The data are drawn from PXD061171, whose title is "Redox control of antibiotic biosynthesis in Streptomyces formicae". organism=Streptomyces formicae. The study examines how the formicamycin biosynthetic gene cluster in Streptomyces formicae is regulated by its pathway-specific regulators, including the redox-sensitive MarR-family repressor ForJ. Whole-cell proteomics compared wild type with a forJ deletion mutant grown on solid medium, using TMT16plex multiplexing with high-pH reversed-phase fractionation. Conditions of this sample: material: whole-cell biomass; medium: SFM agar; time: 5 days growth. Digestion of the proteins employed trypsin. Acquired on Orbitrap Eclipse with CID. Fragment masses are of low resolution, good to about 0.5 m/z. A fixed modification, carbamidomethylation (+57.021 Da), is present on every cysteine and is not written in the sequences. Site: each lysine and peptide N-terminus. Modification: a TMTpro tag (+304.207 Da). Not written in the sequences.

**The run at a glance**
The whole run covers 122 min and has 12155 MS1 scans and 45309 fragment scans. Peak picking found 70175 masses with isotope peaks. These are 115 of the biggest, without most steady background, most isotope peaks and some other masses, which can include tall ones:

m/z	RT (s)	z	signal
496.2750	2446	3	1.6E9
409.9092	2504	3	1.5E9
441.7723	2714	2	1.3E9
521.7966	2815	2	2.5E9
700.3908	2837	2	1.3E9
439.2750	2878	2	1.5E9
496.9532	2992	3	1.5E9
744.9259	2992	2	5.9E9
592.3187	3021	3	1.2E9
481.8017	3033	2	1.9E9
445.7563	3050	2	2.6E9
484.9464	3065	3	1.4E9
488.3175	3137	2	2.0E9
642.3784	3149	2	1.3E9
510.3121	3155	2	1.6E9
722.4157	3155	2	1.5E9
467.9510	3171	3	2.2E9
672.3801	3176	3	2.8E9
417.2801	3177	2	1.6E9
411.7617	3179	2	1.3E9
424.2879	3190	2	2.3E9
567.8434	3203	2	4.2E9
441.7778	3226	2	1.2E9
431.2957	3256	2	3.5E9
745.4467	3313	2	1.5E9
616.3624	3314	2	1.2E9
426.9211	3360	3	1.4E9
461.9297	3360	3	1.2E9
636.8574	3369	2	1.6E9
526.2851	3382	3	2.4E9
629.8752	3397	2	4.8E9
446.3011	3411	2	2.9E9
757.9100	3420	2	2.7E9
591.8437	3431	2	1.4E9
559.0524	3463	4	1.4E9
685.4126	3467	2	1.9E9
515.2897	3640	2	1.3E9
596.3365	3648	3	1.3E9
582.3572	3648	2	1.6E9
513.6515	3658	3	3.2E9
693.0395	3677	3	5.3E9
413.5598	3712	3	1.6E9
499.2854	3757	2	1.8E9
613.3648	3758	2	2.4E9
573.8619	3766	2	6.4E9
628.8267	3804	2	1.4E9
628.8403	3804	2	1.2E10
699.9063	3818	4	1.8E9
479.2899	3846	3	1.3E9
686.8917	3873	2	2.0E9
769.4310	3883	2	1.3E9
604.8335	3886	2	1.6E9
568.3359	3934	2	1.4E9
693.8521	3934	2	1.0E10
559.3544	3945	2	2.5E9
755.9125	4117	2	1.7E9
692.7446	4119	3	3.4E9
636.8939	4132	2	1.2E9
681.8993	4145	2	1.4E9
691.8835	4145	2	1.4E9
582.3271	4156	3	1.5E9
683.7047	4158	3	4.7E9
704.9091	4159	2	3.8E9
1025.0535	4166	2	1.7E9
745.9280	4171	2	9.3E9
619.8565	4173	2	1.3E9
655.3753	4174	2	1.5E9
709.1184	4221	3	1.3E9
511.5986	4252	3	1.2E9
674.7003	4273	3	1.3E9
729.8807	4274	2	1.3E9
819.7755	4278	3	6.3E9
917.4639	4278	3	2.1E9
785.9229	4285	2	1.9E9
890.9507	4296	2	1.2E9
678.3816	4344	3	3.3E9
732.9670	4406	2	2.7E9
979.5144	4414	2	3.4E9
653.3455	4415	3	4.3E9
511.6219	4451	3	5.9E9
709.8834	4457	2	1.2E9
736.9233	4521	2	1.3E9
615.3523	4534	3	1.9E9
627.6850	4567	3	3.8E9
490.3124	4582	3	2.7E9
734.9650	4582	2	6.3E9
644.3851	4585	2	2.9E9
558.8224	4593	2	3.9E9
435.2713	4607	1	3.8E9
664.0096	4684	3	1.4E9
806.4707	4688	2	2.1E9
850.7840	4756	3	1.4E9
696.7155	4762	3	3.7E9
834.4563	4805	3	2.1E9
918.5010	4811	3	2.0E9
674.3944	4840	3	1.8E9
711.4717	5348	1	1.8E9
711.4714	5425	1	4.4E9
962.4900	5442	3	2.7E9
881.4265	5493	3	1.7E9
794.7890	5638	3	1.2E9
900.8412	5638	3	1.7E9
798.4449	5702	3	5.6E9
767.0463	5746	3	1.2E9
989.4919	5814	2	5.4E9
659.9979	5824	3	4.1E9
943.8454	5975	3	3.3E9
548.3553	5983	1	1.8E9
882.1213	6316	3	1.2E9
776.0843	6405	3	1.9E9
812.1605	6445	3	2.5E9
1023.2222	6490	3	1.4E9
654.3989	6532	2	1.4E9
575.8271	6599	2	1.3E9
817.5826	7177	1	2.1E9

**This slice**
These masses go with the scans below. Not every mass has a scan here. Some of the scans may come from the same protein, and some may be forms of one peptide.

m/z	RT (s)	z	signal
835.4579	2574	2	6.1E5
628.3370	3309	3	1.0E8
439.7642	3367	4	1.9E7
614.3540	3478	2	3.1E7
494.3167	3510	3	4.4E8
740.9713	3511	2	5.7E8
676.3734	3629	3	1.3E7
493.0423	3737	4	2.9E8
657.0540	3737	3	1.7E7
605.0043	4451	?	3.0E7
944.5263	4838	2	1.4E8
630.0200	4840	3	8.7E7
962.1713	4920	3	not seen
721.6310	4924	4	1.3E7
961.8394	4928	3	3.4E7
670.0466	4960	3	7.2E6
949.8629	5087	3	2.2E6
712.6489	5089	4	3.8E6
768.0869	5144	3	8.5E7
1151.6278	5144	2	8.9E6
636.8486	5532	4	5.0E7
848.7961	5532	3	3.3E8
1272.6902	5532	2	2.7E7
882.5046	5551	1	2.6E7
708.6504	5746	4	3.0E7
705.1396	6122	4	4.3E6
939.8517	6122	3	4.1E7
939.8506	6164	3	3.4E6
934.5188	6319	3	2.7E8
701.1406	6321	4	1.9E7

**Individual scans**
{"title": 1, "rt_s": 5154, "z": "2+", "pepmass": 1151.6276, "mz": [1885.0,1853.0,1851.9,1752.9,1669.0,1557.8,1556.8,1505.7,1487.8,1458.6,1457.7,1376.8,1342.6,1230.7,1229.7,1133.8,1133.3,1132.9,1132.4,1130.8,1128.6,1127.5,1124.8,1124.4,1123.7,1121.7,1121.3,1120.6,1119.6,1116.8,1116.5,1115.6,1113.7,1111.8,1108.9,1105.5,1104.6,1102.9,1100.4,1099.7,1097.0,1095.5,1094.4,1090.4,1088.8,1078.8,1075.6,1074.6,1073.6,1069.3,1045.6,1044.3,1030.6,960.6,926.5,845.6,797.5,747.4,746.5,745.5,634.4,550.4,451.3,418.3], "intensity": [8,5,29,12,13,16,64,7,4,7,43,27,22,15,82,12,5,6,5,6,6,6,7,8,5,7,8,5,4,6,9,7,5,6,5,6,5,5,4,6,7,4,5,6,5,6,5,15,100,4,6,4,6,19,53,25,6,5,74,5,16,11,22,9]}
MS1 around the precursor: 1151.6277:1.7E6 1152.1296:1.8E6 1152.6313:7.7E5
What each peak is:
b1+ 418.3
y1+ 451.3
y2+ 550.4
b3+ 634.4
y4+ 746.5
y4+ iso1 747.4
b4+ 797.5
y5+ 845.6
b5+ 926.5
y6+ 960.6
a6+ 1045.6
b6+ 1073.6
b6+ iso1 1074.6
y8-NH3+ 1115.6
y9+ 1229.7
y9+ iso1 1230.7
b9+ 1342.6
y10+ 1376.8
b10+ 1457.7
b10+ iso1 1458.6
y11-H2O+ 1487.8
y11+ 1505.7
b11+ 1556.8
b11+ iso1 1557.8
y12+ 1669.0
b13+ 1752.9
b14+ 1851.9
b14+ iso1 1853.0
y14+ 1885.0
Top hit: LSEYEFPGDDVPVVK
Conf.: 99%
Source protein: Elongation factor Tu (tuf, A0A291QDM5)

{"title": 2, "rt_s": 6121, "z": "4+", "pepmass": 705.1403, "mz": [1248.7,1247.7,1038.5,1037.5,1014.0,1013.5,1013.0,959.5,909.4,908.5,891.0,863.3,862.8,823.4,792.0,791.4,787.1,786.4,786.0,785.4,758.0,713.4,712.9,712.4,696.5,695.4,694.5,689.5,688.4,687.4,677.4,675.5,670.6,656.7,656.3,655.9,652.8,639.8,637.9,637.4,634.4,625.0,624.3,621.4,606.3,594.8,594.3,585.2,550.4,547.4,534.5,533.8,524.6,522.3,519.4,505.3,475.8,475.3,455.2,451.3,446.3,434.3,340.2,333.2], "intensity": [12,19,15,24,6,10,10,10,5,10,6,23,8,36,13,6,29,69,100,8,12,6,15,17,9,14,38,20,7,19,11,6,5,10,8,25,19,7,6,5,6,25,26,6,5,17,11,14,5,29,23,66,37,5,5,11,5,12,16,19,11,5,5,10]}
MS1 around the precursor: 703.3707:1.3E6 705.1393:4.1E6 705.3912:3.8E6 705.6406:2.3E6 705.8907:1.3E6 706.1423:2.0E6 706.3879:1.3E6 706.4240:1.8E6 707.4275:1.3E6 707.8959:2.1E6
What each peak is:
y3+ 333.2
y4+ 446.3
b4++ 533.8
y5+ 547.4
a3+ 606.3
y11++ 624.3
b3+ 634.4
b6++ 655.9
y6-NH3+ 677.4
y6+ 694.5
y6+ iso1 695.4
b7++ 712.4
b8++ 786.0
b10++ 891.0
y8+ 908.5
y8+ iso1 909.4
b12++ 1013.5
y9+ 1037.5
y9+ iso1 1038.5
y11+ 1247.7
y11+ iso1 1248.7
Top hit: DVDKPFLM(ox)PIEDVFTITGR
Conf.: 99%
Source protein: Elongation factor Tu (tuf, A0A291QDM5)

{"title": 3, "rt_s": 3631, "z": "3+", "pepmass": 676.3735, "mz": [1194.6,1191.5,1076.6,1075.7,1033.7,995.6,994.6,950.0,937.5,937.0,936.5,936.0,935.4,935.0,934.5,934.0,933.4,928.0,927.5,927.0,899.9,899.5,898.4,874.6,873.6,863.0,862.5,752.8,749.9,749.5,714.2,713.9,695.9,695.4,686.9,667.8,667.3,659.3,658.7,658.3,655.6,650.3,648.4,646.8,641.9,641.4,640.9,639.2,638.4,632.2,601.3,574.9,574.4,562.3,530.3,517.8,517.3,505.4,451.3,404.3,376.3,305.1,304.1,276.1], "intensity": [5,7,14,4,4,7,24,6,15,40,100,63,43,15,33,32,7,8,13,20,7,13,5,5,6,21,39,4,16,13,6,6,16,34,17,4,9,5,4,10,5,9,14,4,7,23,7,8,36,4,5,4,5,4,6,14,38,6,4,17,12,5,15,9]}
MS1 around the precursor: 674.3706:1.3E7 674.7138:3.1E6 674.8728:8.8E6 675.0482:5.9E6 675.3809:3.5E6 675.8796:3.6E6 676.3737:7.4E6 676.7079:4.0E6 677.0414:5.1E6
What each peak is:
y2+ 304.1
b1+ 376.3
b2-H2O+ 505.4
y6++ 517.3
y4+ 530.3
y7++ 574.9
y5+ 601.3
b3+ 638.4
b3+ iso1 639.2
y9++ 695.4
b7++ 714.2
b8++ 749.9
y10++ 752.8
b10++ 862.5
b11++ 927.0
b6+ 994.6
b6+ iso1 995.6
y6+ 1033.7
Top hit: AFDQIDKAPEER
Conf.: 99%
Source protein: Elongation factor Tu (tuf, A0A291QDM5)

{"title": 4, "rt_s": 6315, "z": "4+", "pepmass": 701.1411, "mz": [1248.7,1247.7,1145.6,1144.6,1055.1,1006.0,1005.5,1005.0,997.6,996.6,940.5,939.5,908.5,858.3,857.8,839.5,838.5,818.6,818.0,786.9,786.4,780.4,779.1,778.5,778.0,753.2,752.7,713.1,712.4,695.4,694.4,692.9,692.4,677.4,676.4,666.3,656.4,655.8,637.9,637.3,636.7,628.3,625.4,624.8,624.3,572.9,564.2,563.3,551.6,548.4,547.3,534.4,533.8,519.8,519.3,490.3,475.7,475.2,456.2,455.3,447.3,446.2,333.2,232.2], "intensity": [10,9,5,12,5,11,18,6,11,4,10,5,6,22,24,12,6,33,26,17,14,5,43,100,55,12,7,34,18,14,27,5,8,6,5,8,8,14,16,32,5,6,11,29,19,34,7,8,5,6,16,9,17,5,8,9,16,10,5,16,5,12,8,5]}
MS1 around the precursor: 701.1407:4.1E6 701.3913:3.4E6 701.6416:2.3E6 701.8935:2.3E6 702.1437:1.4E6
Relative to scan 2, the neutral mass is about 16.00 Da lighter. The peaks in common include scan 2's b7++, y3+, y4+, y5+, y6+, y8+, y11+ and y11++. Moved by the same mass, divided by the ion's charge: that scan's b8++ to 778.0, b12++ to 1005.5.
What each peak is:
y2+ 232.2
y3+ 333.2
y4+ 446.2
y4+ iso1 447.3
b4++ 533.8
y5+ 547.3
y5+ iso1 548.4
y11++ 624.3
b6++ 655.8
y6-H2O+ 676.4
y6-NH3+ 677.4
y6+ 694.4
y6+ iso1 695.4
b7++ 712.4
b8++ 778.0
y8+ 908.5
b12++ 1005.5
y11+ 1247.7
Top hit: DVDKPFLMPIEDVFTITGR
Conf.: 99%
Source protein: Elongation factor Tu (tuf, A0A291QDM5)

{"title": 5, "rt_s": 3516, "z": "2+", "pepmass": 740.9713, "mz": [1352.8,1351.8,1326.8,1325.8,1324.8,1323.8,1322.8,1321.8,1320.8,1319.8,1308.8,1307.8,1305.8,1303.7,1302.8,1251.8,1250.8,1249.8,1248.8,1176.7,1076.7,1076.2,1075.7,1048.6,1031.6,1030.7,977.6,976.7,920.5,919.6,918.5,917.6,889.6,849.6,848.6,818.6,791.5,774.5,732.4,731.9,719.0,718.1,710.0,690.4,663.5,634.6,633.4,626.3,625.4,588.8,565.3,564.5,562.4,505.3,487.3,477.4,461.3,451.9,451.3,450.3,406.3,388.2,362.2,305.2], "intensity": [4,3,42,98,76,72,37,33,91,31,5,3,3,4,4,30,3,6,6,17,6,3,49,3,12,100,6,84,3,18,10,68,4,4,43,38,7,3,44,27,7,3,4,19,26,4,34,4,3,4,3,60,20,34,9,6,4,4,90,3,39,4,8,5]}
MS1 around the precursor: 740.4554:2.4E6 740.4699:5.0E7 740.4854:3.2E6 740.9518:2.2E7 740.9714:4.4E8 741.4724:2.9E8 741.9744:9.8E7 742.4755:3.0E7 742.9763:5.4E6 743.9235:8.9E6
What each peak is:
b1+ 406.3
y1+ 451.3
a2+ 477.4
b2-H2O+ 487.3
b2+ 505.3
b3+ 562.4
y2+ 564.5
y2+ iso1 565.3
b4+ 633.4
b4+ iso1 634.6
y3+ 663.5
b5+ 690.4
p-H2O++ 732.4
y4-NH3+ 774.5
y4+ 791.5
b6+ 818.6
y5+ 848.6
y5+ iso1 849.6
a7+ 889.6
b7+ 917.6
b7+ iso1 918.5
y6+ 919.6
y6+ iso1 920.5
y7+ 976.7
y7+ iso1 977.6
b8+ 1030.7
b8+ iso1 1031.6
y8+ 1075.7
Top hit: TVGAGQVIK
Conf.: 99%
Source protein: Elongation factor Tu (tuf, A0A291QDM5)

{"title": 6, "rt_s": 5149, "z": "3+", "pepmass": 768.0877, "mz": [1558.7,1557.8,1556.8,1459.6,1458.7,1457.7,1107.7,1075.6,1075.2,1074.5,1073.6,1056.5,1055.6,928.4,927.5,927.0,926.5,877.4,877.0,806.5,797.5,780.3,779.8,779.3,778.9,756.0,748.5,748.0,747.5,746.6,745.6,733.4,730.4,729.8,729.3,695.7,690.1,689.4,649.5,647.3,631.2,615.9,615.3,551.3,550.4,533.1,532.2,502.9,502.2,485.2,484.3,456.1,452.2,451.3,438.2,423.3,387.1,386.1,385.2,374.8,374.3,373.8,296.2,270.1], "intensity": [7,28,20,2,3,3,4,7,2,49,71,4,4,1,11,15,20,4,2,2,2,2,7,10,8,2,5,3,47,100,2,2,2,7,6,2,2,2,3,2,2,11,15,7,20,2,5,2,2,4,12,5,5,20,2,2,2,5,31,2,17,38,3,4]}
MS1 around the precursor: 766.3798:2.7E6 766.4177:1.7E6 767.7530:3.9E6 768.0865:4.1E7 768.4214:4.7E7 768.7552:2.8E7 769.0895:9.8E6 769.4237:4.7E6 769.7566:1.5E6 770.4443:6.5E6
Same neutral mass as scan 1, at another charge and at about the same time. Recurring here: scan 1's b4+, b5+, b6+, b10+, b11+, y1+, y2+ and y4+.
What each peak is:
y4++ 373.8
y1+ 451.3
y1+ iso1 452.2
y2+ 550.4
y2+ iso1 551.3
y9++ 615.3
y3+ 649.5
b10++ 729.8
y4+ 746.6
y4+ iso1 747.5
b11++ 779.3
b4+ 797.5
b5+ 926.5
b14++ 927.0
b6-H2O+ 1055.6
b6+ 1073.6
b6+ iso1 1074.5
b10+ 1457.7
b10+ iso1 1458.7
b11+ 1556.8
Top hit: LSEYEFPGDDVPVVK
Conf.: 99%
Source protein: Elongation factor Tu (tuf, A0A291QDM5)

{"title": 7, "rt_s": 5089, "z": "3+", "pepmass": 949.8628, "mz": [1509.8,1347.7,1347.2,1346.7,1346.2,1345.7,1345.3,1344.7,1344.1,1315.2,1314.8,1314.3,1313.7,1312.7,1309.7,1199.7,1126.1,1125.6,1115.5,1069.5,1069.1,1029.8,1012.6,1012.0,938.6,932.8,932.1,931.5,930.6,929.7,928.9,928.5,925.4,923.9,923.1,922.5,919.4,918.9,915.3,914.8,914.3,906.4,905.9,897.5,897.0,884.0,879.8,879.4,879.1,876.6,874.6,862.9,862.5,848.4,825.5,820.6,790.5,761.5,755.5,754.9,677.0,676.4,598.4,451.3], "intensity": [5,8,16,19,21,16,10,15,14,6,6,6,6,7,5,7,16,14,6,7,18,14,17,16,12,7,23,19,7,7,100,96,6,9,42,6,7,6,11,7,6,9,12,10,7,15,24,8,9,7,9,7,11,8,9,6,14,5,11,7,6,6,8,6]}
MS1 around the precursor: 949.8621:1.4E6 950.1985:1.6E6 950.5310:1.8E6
What each peak is:
y1+ 451.3
y2+ 598.4
b7++ 676.4
b5+ 790.5
y4+ 825.5
b10++ 862.5
b11-H2O++ 897.0
b11++ 905.9
y5+ 938.6
b13++ 1012.0
y12++ 1029.8
b14++ 1069.1
y14++ 1115.5
b15++ 1126.1
Top hit: ALEGDKEWGESVLNLM(ox)K
Conf.: 90%
Source protein: Elongation factor Tu (tuf, A0A291QDM5)

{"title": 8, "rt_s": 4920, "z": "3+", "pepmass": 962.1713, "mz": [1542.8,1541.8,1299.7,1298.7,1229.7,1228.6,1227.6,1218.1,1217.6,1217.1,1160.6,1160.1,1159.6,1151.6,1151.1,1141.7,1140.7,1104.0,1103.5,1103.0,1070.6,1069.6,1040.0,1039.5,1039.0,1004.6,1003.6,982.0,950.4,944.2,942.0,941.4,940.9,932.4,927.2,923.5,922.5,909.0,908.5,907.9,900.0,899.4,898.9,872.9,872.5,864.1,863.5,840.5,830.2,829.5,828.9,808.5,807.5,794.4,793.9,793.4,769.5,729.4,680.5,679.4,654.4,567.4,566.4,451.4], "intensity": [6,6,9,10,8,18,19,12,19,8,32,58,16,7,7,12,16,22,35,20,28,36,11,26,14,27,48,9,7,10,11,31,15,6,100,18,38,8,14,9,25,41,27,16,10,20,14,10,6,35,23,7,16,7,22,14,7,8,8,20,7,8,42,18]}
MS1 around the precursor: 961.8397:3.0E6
What each peak is:
y1+ 451.4
y2+ 566.4
y2+ iso1 567.4
b3+ 654.4
y3+ 679.4
y3+ iso1 680.5
b10++ 729.4
b4+ 769.5
b11++ 793.9
y4+ 807.5
y4+ iso1 808.5
b12++ 829.5
b5+ 840.5
b13-H2O++ 864.1
b13++ 872.9
b14-H2O++ 899.4
b14++ 908.5
y5+ 922.5
y5+ iso1 923.5
y14-H2O++ 932.4
y14++ 941.4
b15++ 982.0
b6+ 1003.6
b6+ iso1 1004.6
b16++ 1039.5
y6+ 1069.6
y6+ iso1 1070.6
b17++ 1103.5
y7+ 1140.7
y7+ iso1 1141.7
b18-H2O++ 1151.1
b18++ 1160.1
b19++ 1217.6
y8+ 1227.6
y8+ iso1 1228.6
y9+ 1298.7
y9+ iso1 1299.7
y11+ 1542.8
Top hit: VLHDAYPELN(deam)EASAFDQIDK
Conf.: 85%
Close rivals: VLHDAYPELNEASAFDQIDK as its M+1 isotope - 10%
Source protein: Elongation factor Tu (tuf, A0A291QDM5)

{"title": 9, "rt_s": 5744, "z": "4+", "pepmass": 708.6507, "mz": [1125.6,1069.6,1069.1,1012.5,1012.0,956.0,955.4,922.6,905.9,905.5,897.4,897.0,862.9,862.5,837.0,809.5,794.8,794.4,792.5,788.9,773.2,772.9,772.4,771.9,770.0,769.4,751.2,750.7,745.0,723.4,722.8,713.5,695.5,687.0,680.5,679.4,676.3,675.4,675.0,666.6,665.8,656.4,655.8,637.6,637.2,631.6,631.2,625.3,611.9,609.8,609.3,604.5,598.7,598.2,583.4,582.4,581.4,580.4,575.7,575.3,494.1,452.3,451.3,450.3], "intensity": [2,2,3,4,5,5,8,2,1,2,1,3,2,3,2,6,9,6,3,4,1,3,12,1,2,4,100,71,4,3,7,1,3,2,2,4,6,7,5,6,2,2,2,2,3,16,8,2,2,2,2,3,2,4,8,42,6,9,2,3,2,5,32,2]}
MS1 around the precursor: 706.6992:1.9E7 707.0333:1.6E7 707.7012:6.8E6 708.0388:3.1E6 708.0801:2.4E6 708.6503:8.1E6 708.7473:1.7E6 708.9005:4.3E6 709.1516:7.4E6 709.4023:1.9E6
Against scan 7, this peptide measures about 15.99 Da lighter. Shared peaks include that scan's b10++, b14++ and y1+. Shifted by that mass: scan 7's y2+ to 582.4, y4+ to 809.5, y5+ to 922.6.
What each peak is:
y1+ 451.3
y1+ iso1 452.3
y2+ 582.4
y2+ iso1 583.4
b6++ 611.9
b4+ 675.4
y3+ 695.5
b8++ 769.4
b5-H2O+ 772.4
y4-NH3+ 792.5
y4+ 809.5
b10++ 862.5
y5-NH3+ 905.5
y5+ 922.6
b14++ 1069.1
Top hit: ALEGDKEWGESVLNLMK
Conf.: 99%
Source protein: Elongation factor Tu (tuf, A0A291QDM5)

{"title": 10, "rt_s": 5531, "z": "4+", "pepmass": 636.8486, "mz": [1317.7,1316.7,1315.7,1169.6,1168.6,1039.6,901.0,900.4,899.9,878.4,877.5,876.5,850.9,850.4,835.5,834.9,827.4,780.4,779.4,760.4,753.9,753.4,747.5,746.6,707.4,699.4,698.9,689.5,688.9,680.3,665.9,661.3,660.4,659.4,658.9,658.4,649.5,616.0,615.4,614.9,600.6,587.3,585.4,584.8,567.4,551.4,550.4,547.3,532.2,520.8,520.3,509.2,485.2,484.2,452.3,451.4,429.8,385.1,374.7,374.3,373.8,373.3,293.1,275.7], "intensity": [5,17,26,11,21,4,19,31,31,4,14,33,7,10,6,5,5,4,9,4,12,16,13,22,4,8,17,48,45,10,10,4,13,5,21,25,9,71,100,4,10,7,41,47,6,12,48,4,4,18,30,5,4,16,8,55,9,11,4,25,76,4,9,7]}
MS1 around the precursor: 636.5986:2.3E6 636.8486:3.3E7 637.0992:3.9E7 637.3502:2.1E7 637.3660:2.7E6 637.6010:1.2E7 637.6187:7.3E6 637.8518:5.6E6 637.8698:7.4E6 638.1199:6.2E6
Against scan 6, the neutral mass is about 242.12 Da heavier. The peaks in common include that scan's y1+, y2+, y3+, y4+, y4++ and y9++. Moved by the same mass, divided by the ion's charge: that scan's b4+ to 1039.6 (b6+ here), b5+ to 1168.6 (b7+ here), b6+ to 1315.7 (b8+ here), b11++ to 900.4 (b13++ here).
What each peak is:
y2++ 275.7
y4++ 373.8
y1+ 451.4
y1+ iso1 452.3
b6++ 520.3
b2+ 547.3
y2+ 550.4
y2+ iso1 551.4
y9++ 615.4
y3+ 649.5
b8++ 658.4
b3+ 660.4
b3+ iso1 661.3
y10++ 688.9
y4+ 746.6
y11++ 753.4
y12++ 834.9
b12++ 850.4
b5+ 876.5
b5+ iso1 877.5
b13++ 900.4
b6+ 1039.6
b7+ 1168.6
b7+ iso1 1169.6
b8+ 1315.7
b8+ iso1 1316.7
Top hit: ELLSEYEFPGDDVPVVK
Conf.: 99%
Source protein: Elongation factor Tu (tuf, A0A291QDM5)

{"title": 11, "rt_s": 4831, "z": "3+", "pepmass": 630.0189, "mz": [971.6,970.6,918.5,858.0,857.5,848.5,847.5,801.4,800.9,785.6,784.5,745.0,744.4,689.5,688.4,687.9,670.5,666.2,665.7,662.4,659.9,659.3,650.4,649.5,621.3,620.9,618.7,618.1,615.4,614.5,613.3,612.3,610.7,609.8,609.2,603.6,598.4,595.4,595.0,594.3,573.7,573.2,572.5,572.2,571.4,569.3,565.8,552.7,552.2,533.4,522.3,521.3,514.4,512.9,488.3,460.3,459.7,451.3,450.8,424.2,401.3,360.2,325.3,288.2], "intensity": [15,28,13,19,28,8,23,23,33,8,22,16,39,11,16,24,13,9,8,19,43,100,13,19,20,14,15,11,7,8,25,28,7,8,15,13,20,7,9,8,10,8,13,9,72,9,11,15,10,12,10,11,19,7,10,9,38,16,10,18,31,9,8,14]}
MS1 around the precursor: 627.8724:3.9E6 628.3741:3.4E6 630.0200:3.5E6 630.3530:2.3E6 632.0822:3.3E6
What each peak is:
y2+ 288.2
y3+ 401.3
b6++ 459.7
b7++ 488.3
y4+ 514.4
y10++ 521.3
b2+ 533.4
b8++ 552.7
y5+ 571.4
b9++ 609.8
b10++ 659.3
b3+ 662.4
y6+ 670.5
b11++ 687.9
b12++ 744.4
y7+ 784.5
y7+ iso1 785.6
b13++ 800.9
b5+ 847.5
b14++ 857.5
b6+ 918.5
y9+ 970.6
y9+ iso1 971.6
Top hit: LDEGQAGENVGLLLR
Conf.: 99%
Source protein: Elongation factor Tu (tuf, A0A291QDM5)

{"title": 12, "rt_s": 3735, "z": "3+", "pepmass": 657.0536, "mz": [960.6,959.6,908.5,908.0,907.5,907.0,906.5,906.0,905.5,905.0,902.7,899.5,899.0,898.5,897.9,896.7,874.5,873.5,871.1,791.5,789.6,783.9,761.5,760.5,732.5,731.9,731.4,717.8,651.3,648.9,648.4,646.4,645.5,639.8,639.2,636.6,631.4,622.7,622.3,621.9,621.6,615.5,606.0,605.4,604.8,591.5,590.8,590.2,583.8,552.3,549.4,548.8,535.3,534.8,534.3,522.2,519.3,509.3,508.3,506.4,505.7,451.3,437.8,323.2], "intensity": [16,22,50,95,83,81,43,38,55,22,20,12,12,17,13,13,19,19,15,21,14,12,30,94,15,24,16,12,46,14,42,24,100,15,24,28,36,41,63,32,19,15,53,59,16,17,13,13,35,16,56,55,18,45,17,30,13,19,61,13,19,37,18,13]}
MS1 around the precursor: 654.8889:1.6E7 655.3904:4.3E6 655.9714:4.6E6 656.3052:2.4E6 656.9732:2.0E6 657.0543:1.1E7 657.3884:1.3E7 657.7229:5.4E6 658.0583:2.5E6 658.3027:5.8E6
What each peak is:
y3++ 323.2
y1+ 451.3
y6++ 505.7
y2+ 508.3
y2+ iso1 509.3
y7++ 534.3
b8++ 548.8
y8++ 590.8
b9++ 605.4
b3+ 631.4
y3+ 645.5
y3+ iso1 646.4
p-H2O+++ 651.3
b11++ 731.9
y4+ 760.5
y4+ iso1 761.5
y12++ 783.9
b5+ 789.6
y5+ 873.5
b7+ 959.6
b7+ iso1 960.6
Top hit: VNIGTIGHIDHGK
Conf.: 99%
Source protein: Elongation factor Tu (tuf, A0A291QDM5)

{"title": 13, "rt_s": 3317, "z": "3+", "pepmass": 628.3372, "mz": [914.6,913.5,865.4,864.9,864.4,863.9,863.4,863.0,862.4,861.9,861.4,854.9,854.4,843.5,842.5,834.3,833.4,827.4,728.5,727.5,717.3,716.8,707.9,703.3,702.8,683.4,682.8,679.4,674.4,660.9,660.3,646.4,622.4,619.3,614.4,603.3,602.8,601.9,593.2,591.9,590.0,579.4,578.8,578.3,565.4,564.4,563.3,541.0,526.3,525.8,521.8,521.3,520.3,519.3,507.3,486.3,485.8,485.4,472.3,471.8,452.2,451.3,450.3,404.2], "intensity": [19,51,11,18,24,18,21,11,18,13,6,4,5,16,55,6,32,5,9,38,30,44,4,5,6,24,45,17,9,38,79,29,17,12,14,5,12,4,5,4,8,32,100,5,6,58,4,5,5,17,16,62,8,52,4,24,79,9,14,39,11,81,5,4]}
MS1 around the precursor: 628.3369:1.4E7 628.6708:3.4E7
What each peak is:
b1+ 404.2
y1+ 451.3
y1+ iso1 452.2
b6++ 485.8
b2+ 519.3
b2+ iso1 520.3
b7++ 521.3
y6++ 525.8
y2+ 564.4
y2+ iso1 565.4
b8++ 578.8
y8++ 602.8
p-H2O+++ 622.4
b9++ 660.3
b3+ 679.4
y9++ 682.8
b10++ 716.8
y3+ 727.5
y3+ iso1 728.5
b5+ 833.4
b5+ iso1 834.3
y4+ 842.5
y4+ iso1 843.5
y5+ 913.5
y5+ iso1 914.6
Top hit: VDCPGHADYIK
Conf.: 99%
Source protein: Elongation factor Tu (tuf, A0A291QDM5)

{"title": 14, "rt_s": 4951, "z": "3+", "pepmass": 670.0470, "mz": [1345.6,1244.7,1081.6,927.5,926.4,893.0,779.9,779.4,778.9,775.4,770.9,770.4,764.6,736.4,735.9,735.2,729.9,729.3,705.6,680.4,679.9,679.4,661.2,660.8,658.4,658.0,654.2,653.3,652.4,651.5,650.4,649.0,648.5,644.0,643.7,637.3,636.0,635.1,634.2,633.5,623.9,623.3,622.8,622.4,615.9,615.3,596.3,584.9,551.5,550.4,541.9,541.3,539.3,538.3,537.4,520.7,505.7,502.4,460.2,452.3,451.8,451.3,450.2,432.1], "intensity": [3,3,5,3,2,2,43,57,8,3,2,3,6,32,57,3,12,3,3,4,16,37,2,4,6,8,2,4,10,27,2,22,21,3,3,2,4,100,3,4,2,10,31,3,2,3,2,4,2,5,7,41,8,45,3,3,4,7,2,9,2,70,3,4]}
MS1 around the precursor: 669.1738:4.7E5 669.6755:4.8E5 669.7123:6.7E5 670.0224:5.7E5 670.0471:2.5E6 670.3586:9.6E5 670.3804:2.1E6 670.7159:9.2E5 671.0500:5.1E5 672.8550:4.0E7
What each peak is:
y1+ 451.3
b6++ 505.7
y2+ 538.3
y2+ iso1 539.3
b7++ 541.3
b8++ 622.8
y3-H2O+ 633.5
y3+ 651.5
y3+ iso1 652.4
b9++ 679.4
b10++ 735.9
y4+ 764.6
b11++ 779.4
y5+ 927.5
b7+ 1081.6
b8+ 1244.7
Top hit: TEFEAQAYILSK
Conf.: 90%
Source protein: Elongation factor Tu (tuf, A0A291QDM5)

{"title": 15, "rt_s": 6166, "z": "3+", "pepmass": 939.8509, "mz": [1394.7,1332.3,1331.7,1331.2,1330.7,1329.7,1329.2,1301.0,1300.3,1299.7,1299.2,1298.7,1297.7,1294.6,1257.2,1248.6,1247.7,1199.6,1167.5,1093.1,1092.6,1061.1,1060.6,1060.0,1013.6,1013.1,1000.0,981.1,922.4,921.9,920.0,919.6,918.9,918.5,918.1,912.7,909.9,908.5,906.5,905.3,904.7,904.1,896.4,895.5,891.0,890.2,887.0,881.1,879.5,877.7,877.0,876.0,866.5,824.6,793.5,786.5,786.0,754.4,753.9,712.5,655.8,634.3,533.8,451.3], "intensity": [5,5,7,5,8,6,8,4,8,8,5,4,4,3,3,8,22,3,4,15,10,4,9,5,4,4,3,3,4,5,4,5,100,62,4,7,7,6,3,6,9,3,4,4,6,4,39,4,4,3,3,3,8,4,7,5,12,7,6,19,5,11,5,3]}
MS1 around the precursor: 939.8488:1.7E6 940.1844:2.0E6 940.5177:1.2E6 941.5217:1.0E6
The same neutral mass as scan 2, in a different charge state. Shared peaks include that scan's b3+, b7++, b8++, b10++, b12++, y8+ and y11+.
What each peak is:
b3+ 634.3
b7++ 712.5
y13++ 754.4
b8++ 786.0
y7+ 793.5
b10++ 891.0
y8+ 908.5
b12++ 1013.1
y16++ 1092.6
y18++ 1199.6
y11+ 1247.7
y11+ iso1 1248.6
y12+ 1394.7
Top hit: DVDKPFLM(ox)PIEDVFTITGR
Conf.: 99%
Source protein: Elongation factor Tu (tuf, A0A291QDM5)

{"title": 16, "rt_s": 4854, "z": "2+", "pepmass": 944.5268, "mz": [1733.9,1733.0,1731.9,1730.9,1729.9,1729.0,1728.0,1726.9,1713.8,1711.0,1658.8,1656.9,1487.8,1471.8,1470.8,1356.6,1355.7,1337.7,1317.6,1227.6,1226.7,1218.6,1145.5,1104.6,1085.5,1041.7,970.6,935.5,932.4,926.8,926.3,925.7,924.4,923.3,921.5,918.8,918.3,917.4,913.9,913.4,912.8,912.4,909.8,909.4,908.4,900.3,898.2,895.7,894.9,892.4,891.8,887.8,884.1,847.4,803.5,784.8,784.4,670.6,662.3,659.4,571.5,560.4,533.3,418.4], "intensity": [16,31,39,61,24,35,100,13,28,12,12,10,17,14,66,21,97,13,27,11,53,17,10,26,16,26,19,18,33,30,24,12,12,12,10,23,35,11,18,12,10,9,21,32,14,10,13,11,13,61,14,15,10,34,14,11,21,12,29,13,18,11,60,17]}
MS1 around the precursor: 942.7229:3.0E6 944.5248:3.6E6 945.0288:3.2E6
The same neutral mass as scan 11, at another charge and at about the same time. Shared peaks include scan 11's b2+, b3+, b5+, b6+, y5+, y6+, y7+ and y9+.
What each peak is:
b1+ 418.4
b2+ 533.3
y5+ 571.5
b3+ 662.3
y6+ 670.6
y7+ 784.4
b5+ 847.4
b6+ 918.3
p-H2O++ 935.5
y9+ 970.6
y10+ 1041.7
b8+ 1104.6
b9+ 1218.6
y12+ 1226.7
y12+ iso1 1227.6
b10+ 1317.6
y13-H2O+ 1337.7
y13+ 1355.7
y13+ iso1 1356.6
y14+ 1470.8
y14+ iso1 1471.8
b12+ 1487.8
b14+ 1713.8
Top hit: LDEGQAGENVGLLLR
Conf.: 99%
Source protein: Elongation factor Tu (tuf, A0A291QDM5)

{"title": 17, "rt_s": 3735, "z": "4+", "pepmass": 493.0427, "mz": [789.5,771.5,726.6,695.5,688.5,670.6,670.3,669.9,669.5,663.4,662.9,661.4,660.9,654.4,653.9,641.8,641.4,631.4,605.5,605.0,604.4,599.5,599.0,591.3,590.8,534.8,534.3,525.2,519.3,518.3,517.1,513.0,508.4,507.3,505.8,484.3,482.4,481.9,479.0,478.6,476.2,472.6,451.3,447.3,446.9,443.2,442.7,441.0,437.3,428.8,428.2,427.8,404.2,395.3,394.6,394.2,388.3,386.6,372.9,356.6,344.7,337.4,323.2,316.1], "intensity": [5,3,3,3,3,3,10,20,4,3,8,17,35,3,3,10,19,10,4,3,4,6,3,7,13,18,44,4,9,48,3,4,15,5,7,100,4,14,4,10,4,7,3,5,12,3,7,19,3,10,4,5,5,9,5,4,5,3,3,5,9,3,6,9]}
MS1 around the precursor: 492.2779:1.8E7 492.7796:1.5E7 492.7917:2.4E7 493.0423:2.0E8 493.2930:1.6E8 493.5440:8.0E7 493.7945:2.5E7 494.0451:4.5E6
Same neutral mass as scan 12, in a different charge state and at about the same time. Recurring here: that scan's b3+, b5+, y1+, y2+, y7++ and y8++.
What each peak is:
b1+ 404.2
y1+ 451.3
y2+ 508.4
b2+ 518.3
b2+ iso1 519.3
y7++ 534.3
y8++ 590.8
b3+ 631.4
y9++ 641.4
y10-H2O++ 660.9
y10++ 669.9
b4+ 688.5
b5+ 789.5
Top hit: VNIGTIGHIDHGK
Conf.: 99%
Source protein: Elongation factor Tu (tuf, A0A291QDM5)

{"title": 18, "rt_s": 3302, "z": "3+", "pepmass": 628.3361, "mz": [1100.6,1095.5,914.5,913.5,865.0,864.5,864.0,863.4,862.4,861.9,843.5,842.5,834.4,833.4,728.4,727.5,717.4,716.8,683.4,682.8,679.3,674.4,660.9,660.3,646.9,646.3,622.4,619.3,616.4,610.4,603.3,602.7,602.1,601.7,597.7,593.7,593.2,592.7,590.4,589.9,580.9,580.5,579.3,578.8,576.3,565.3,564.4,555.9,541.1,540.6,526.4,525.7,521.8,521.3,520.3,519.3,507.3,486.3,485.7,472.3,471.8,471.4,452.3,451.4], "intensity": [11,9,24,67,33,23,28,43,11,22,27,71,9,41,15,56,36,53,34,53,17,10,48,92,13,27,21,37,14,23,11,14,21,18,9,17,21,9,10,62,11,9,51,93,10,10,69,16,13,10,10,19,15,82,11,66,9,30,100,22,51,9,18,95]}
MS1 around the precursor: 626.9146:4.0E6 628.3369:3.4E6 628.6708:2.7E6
The same precursor as scan 13 and at about the same time. Shared peaks include that scan's b9++, b10++, y1+, y2+, y3+, y4+, y5+ and y9++.
What each peak is:
y1+ 451.4
y1+ iso1 452.3
b6++ 485.7
b2+ 519.3
b2+ iso1 520.3
b7++ 521.3
y2+ 564.4
y2+ iso1 565.3
b8++ 578.8
p-H2O+++ 622.4
b9++ 660.3
b3+ 679.3
y9++ 682.8
b10++ 716.8
y3+ 727.5
y3+ iso1 728.4
b5+ 833.4
b5+ iso1 834.4
y4+ 842.5
y4+ iso1 843.5
y5+ 913.5
y5+ iso1 914.5
Top hit: VDCPGHADYIK
Conf.: 99%
Source protein: Elongation factor Tu (tuf, A0A291QDM5)

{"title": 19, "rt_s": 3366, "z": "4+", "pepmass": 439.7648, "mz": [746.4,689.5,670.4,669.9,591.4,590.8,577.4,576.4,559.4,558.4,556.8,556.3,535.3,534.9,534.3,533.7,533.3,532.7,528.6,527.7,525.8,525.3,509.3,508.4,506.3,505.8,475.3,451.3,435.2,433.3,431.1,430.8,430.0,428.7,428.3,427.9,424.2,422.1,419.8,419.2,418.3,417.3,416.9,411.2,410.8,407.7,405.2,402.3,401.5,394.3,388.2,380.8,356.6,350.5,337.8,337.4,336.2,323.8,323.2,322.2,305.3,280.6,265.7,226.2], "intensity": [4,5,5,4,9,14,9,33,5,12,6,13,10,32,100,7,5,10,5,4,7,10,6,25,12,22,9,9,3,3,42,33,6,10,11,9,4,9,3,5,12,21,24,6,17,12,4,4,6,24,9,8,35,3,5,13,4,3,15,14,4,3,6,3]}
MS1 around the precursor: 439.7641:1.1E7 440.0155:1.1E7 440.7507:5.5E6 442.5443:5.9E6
Against scan 12, the neutral mass is about 213.11 Da lighter. The peaks in common include scan 12's y1+, y2+, y3++, y6++, y7++ and y8++. Moved by the same mass: scan 12's b5+ to 576.4 (b3+ here), b7+ to 746.4 (b5+ here).
What each peak is:
y3++ 323.2
y7+++ 356.6
y8+++ 394.3
y9+++ or y5-H2O++ 428.3
y1+ 451.3
b2+ 475.3
y6++ 505.8
y2+ 508.4
y2+ iso1 509.3
y7++ 534.3
b8++ 556.3
b3-H2O+ 558.4
b3-H2O+ iso1 559.4
b3+ 576.4
b3+ iso1 577.4
y8++ 590.8
y10++ 669.9
b4+ 689.5
b5+ 746.4
Top hit: IGTIGHIDHGK
Conf.: 99%
Source protein: Elongation factor Tu (tuf, A0A291QDM5)

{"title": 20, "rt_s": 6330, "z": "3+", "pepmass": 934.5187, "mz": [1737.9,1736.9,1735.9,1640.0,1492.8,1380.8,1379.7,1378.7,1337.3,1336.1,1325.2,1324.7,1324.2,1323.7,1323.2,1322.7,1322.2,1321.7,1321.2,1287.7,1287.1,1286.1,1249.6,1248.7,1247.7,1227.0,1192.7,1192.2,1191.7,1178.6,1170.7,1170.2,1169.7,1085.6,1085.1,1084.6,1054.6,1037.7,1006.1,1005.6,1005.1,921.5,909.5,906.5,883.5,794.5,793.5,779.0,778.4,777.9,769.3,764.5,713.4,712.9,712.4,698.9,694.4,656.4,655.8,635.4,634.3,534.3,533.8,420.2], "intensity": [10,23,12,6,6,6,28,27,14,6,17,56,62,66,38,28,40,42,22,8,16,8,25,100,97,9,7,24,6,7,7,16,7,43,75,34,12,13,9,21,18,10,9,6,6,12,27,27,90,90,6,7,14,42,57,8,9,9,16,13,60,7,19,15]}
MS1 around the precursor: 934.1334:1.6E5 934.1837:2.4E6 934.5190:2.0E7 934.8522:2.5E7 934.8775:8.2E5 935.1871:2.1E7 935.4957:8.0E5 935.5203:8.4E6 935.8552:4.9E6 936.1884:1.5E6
The same neutral mass as scan 4, in a different charge state and at about the same time. Recurring here: scan 4's b4++, b6++, b7++, b8++, b12++, y6+ and y11+.
What each peak is:
b1+ 420.2
b4++ 533.8
b3+ 634.3
b3+ iso1 635.4
b6++ 655.8
y6+ 694.4
b7++ 712.4
b8++ 777.9
y7+ 793.5
y7+ iso1 794.5
b10++ 883.5
b12++ 1005.1
y9+ 1037.7
b13++ 1054.6
y16++ 1085.1
b15-H2O++ 1169.7
b15++ 1178.6
y18++ 1191.7
y11+ 1247.7
b17++ 1286.1
y12+ 1378.7
y12+ iso1 1379.7
y15+ 1735.9
Top hit: DVDKPFLMPIEDVFTITGR
Conf.: 99%
Source protein: Elongation factor Tu (tuf, A0A291QDM5)

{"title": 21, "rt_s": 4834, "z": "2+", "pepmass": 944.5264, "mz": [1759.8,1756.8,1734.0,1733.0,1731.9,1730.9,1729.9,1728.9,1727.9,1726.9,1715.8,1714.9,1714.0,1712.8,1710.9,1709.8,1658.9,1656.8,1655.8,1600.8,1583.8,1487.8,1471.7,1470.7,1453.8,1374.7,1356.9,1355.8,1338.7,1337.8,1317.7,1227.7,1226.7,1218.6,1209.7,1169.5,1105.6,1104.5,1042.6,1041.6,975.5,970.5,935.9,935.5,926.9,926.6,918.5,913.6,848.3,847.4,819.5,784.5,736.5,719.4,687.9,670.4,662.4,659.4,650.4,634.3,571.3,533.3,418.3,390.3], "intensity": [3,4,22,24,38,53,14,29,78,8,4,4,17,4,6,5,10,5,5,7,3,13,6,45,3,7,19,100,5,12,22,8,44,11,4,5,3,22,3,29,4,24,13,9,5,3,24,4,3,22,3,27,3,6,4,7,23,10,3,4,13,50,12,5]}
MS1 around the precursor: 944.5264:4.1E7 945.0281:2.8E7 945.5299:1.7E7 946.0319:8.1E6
Same precursor as scan 16 and at about the same time. Shared peaks include that scan's y5+, y6+, y7+, y9+, y10+, y12+, y13+ and y14+.
What each peak is:
a1+ 390.3
b1+ 418.3
b2+ 533.3
y5+ 571.3
a3+ 634.3
b3+ 662.4
y6+ 670.4
b4+ 719.4
y7+ 784.5
a5+ 819.5
b5+ 847.4
b5+ iso1 848.3
y8+ 913.6
b6+ 918.5
p-H2O++ 935.5
y9+ 970.5
b7+ 975.5
y10+ 1041.6
y10+ iso1 1042.6
b8+ 1104.5
b8+ iso1 1105.6
y11+ 1169.5
y12-NH3+ 1209.7
b9+ 1218.6
y12+ 1226.7
y12+ iso1 1227.7
b10+ 1317.7
y13-H2O+ 1337.8
y13+ 1355.8
y13+ iso1 1356.9
b11+ 1374.7
y14-NH3+ 1453.8
y14+ 1470.7
y14+ iso1 1471.7
b12+ 1487.8
b13-NH3+ 1583.8
b13+ 1600.8
b14+ 1714.0
b14+ iso1 1714.9
Top hit: LDEGQAGENVGLLLR
Conf.: 99%
Source protein: Elongation factor Tu (tuf, A0A291QDM5)

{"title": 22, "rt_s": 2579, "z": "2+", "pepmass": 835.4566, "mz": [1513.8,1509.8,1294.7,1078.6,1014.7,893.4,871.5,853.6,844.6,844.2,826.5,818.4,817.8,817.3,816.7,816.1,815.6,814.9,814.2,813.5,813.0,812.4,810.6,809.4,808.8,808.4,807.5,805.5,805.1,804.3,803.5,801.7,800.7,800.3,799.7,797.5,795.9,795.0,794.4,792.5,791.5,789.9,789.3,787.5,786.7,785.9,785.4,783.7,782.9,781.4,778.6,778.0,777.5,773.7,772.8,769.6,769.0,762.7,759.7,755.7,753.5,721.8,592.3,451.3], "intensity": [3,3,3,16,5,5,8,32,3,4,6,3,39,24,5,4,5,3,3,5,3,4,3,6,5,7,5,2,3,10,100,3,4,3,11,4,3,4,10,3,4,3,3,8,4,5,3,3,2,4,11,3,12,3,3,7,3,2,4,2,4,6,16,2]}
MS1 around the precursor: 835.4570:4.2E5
What each peak is:
y1+ 451.3
b3+ 592.3
y4+ 777.5
b6+ 893.4
y7+ 1078.6
y9+ 1294.7
Top hit: ATDGPM(ox)PQTK
Conf.: 35%
Source protein: Elongation factor Tu (tuf, A0A291QDM5), if the peptide is right

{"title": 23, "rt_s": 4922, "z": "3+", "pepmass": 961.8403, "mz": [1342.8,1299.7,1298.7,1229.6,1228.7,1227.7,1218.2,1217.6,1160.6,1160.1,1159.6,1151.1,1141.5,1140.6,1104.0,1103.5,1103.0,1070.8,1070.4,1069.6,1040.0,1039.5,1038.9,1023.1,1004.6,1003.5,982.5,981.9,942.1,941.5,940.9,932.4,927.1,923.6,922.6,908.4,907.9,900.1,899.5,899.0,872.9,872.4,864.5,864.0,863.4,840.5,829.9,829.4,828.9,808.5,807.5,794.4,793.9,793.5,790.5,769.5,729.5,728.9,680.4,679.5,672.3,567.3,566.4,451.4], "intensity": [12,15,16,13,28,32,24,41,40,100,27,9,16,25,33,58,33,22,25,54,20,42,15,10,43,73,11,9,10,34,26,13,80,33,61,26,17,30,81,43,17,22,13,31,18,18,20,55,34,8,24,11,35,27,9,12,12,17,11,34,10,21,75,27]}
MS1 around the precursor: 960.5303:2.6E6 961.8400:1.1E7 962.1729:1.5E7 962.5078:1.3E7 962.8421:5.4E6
Against scan 8, this peptide measures about 0.99 Da lighter. Recurring here: scan 8's y3+, y4+, y5+, y6+, y7+, y8+, y9+ and y14++.
What each peak is:
y1+ 451.4
y2+ 566.4
y2+ iso1 567.3
y3+ 679.5
y3+ iso1 680.4
b10++ 728.9
b4+ 769.5
y4-NH3+ 790.5
b11++ 793.5
y4+ 807.5
y4+ iso1 808.5
b12++ 829.4
b5+ 840.5
b13++ 872.4
b14-H2O++ 899.0
b14++ 908.4
y5+ 922.6
y5+ iso1 923.6
y14++ 940.9
b6+ 1003.5
b6+ iso1 1004.6
b16++ 1039.5
y6+ 1069.6
y6+ iso1 1070.4
b17++ 1103.5
y7+ 1140.6
y7+ iso1 1141.5
b18++ 1159.6
y8+ 1227.7
y8+ iso1 1228.7
y9+ 1298.7
y9+ iso1 1299.7
b9+ 1342.8
Top hit: VLHDAYPELNEASAFDQIDK
Conf.: 99%
Source protein: Elongation factor Tu (tuf, A0A291QDM5)

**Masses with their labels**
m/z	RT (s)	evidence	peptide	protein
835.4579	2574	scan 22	ATDGPM(ox)PQTK (only a guess)	tuf, if the peptide is right
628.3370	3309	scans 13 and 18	VDCPGHADYIK	tuf
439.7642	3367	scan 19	IGTIGHIDHGK	tuf
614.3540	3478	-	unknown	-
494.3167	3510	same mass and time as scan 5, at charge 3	TVGAGQVIK	tuf
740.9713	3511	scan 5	TVGAGQVIK	tuf
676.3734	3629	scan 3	AFDQIDKAPEER	tuf
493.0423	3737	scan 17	VNIGTIGHIDHGK	tuf
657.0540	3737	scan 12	VNIGTIGHIDHGK	tuf
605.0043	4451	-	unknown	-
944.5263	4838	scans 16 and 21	LDEGQAGENVGLLLR	tuf
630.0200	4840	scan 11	LDEGQAGENVGLLLR	tuf
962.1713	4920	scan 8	VLHDAYPELN(deam)EASAFDQIDK	tuf
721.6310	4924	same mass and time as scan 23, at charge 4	VLHDAYPELNEASAFDQIDK	tuf
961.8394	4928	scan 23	VLHDAYPELNEASAFDQIDK	tuf
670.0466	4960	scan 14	TEFEAQAYILSK	tuf
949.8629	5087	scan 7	ALEGDKEWGESVLNLM(ox)K	tuf
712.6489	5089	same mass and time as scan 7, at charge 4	ALEGDKEWGESVLNLM(ox)K	tuf
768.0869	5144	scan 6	LSEYEFPGDDVPVVK	tuf
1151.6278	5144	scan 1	LSEYEFPGDDVPVVK	tuf
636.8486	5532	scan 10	ELLSEYEFPGDDVPVVK	tuf
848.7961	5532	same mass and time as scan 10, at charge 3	ELLSEYEFPGDDVPVVK	tuf
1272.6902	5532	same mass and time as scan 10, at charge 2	ELLSEYEFPGDDVPVVK	tuf
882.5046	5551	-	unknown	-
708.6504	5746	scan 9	ALEGDKEWGESVLNLMK	tuf
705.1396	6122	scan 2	DVDKPFLM(ox)PIEDVFTITGR	tuf
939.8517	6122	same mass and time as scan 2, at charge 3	DVDKPFLM(ox)PIEDVFTITGR	tuf
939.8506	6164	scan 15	DVDKPFLM(ox)PIEDVFTITGR	tuf
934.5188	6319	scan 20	DVDKPFLMPIEDVFTITGR	tuf
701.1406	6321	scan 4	DVDKPFLMPIEDVFTITGR	tuf

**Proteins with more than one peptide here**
- Scans 1, 2, 3, 4, 5, 6, 7, 8, 9, 10, 11, 12, 13, 14, 15, 16, 17, 18, 19, 20, 21 and 23: 12 peptides of Elongation factor Tu (tuf, A0A291QDM5). These scans cover residues 13-25, 35-59, 82-92, 158-174, 180-196, 208-226, 269-283, 306-317 and 386-394 of its 397 residues. Scan 22 may belong here too.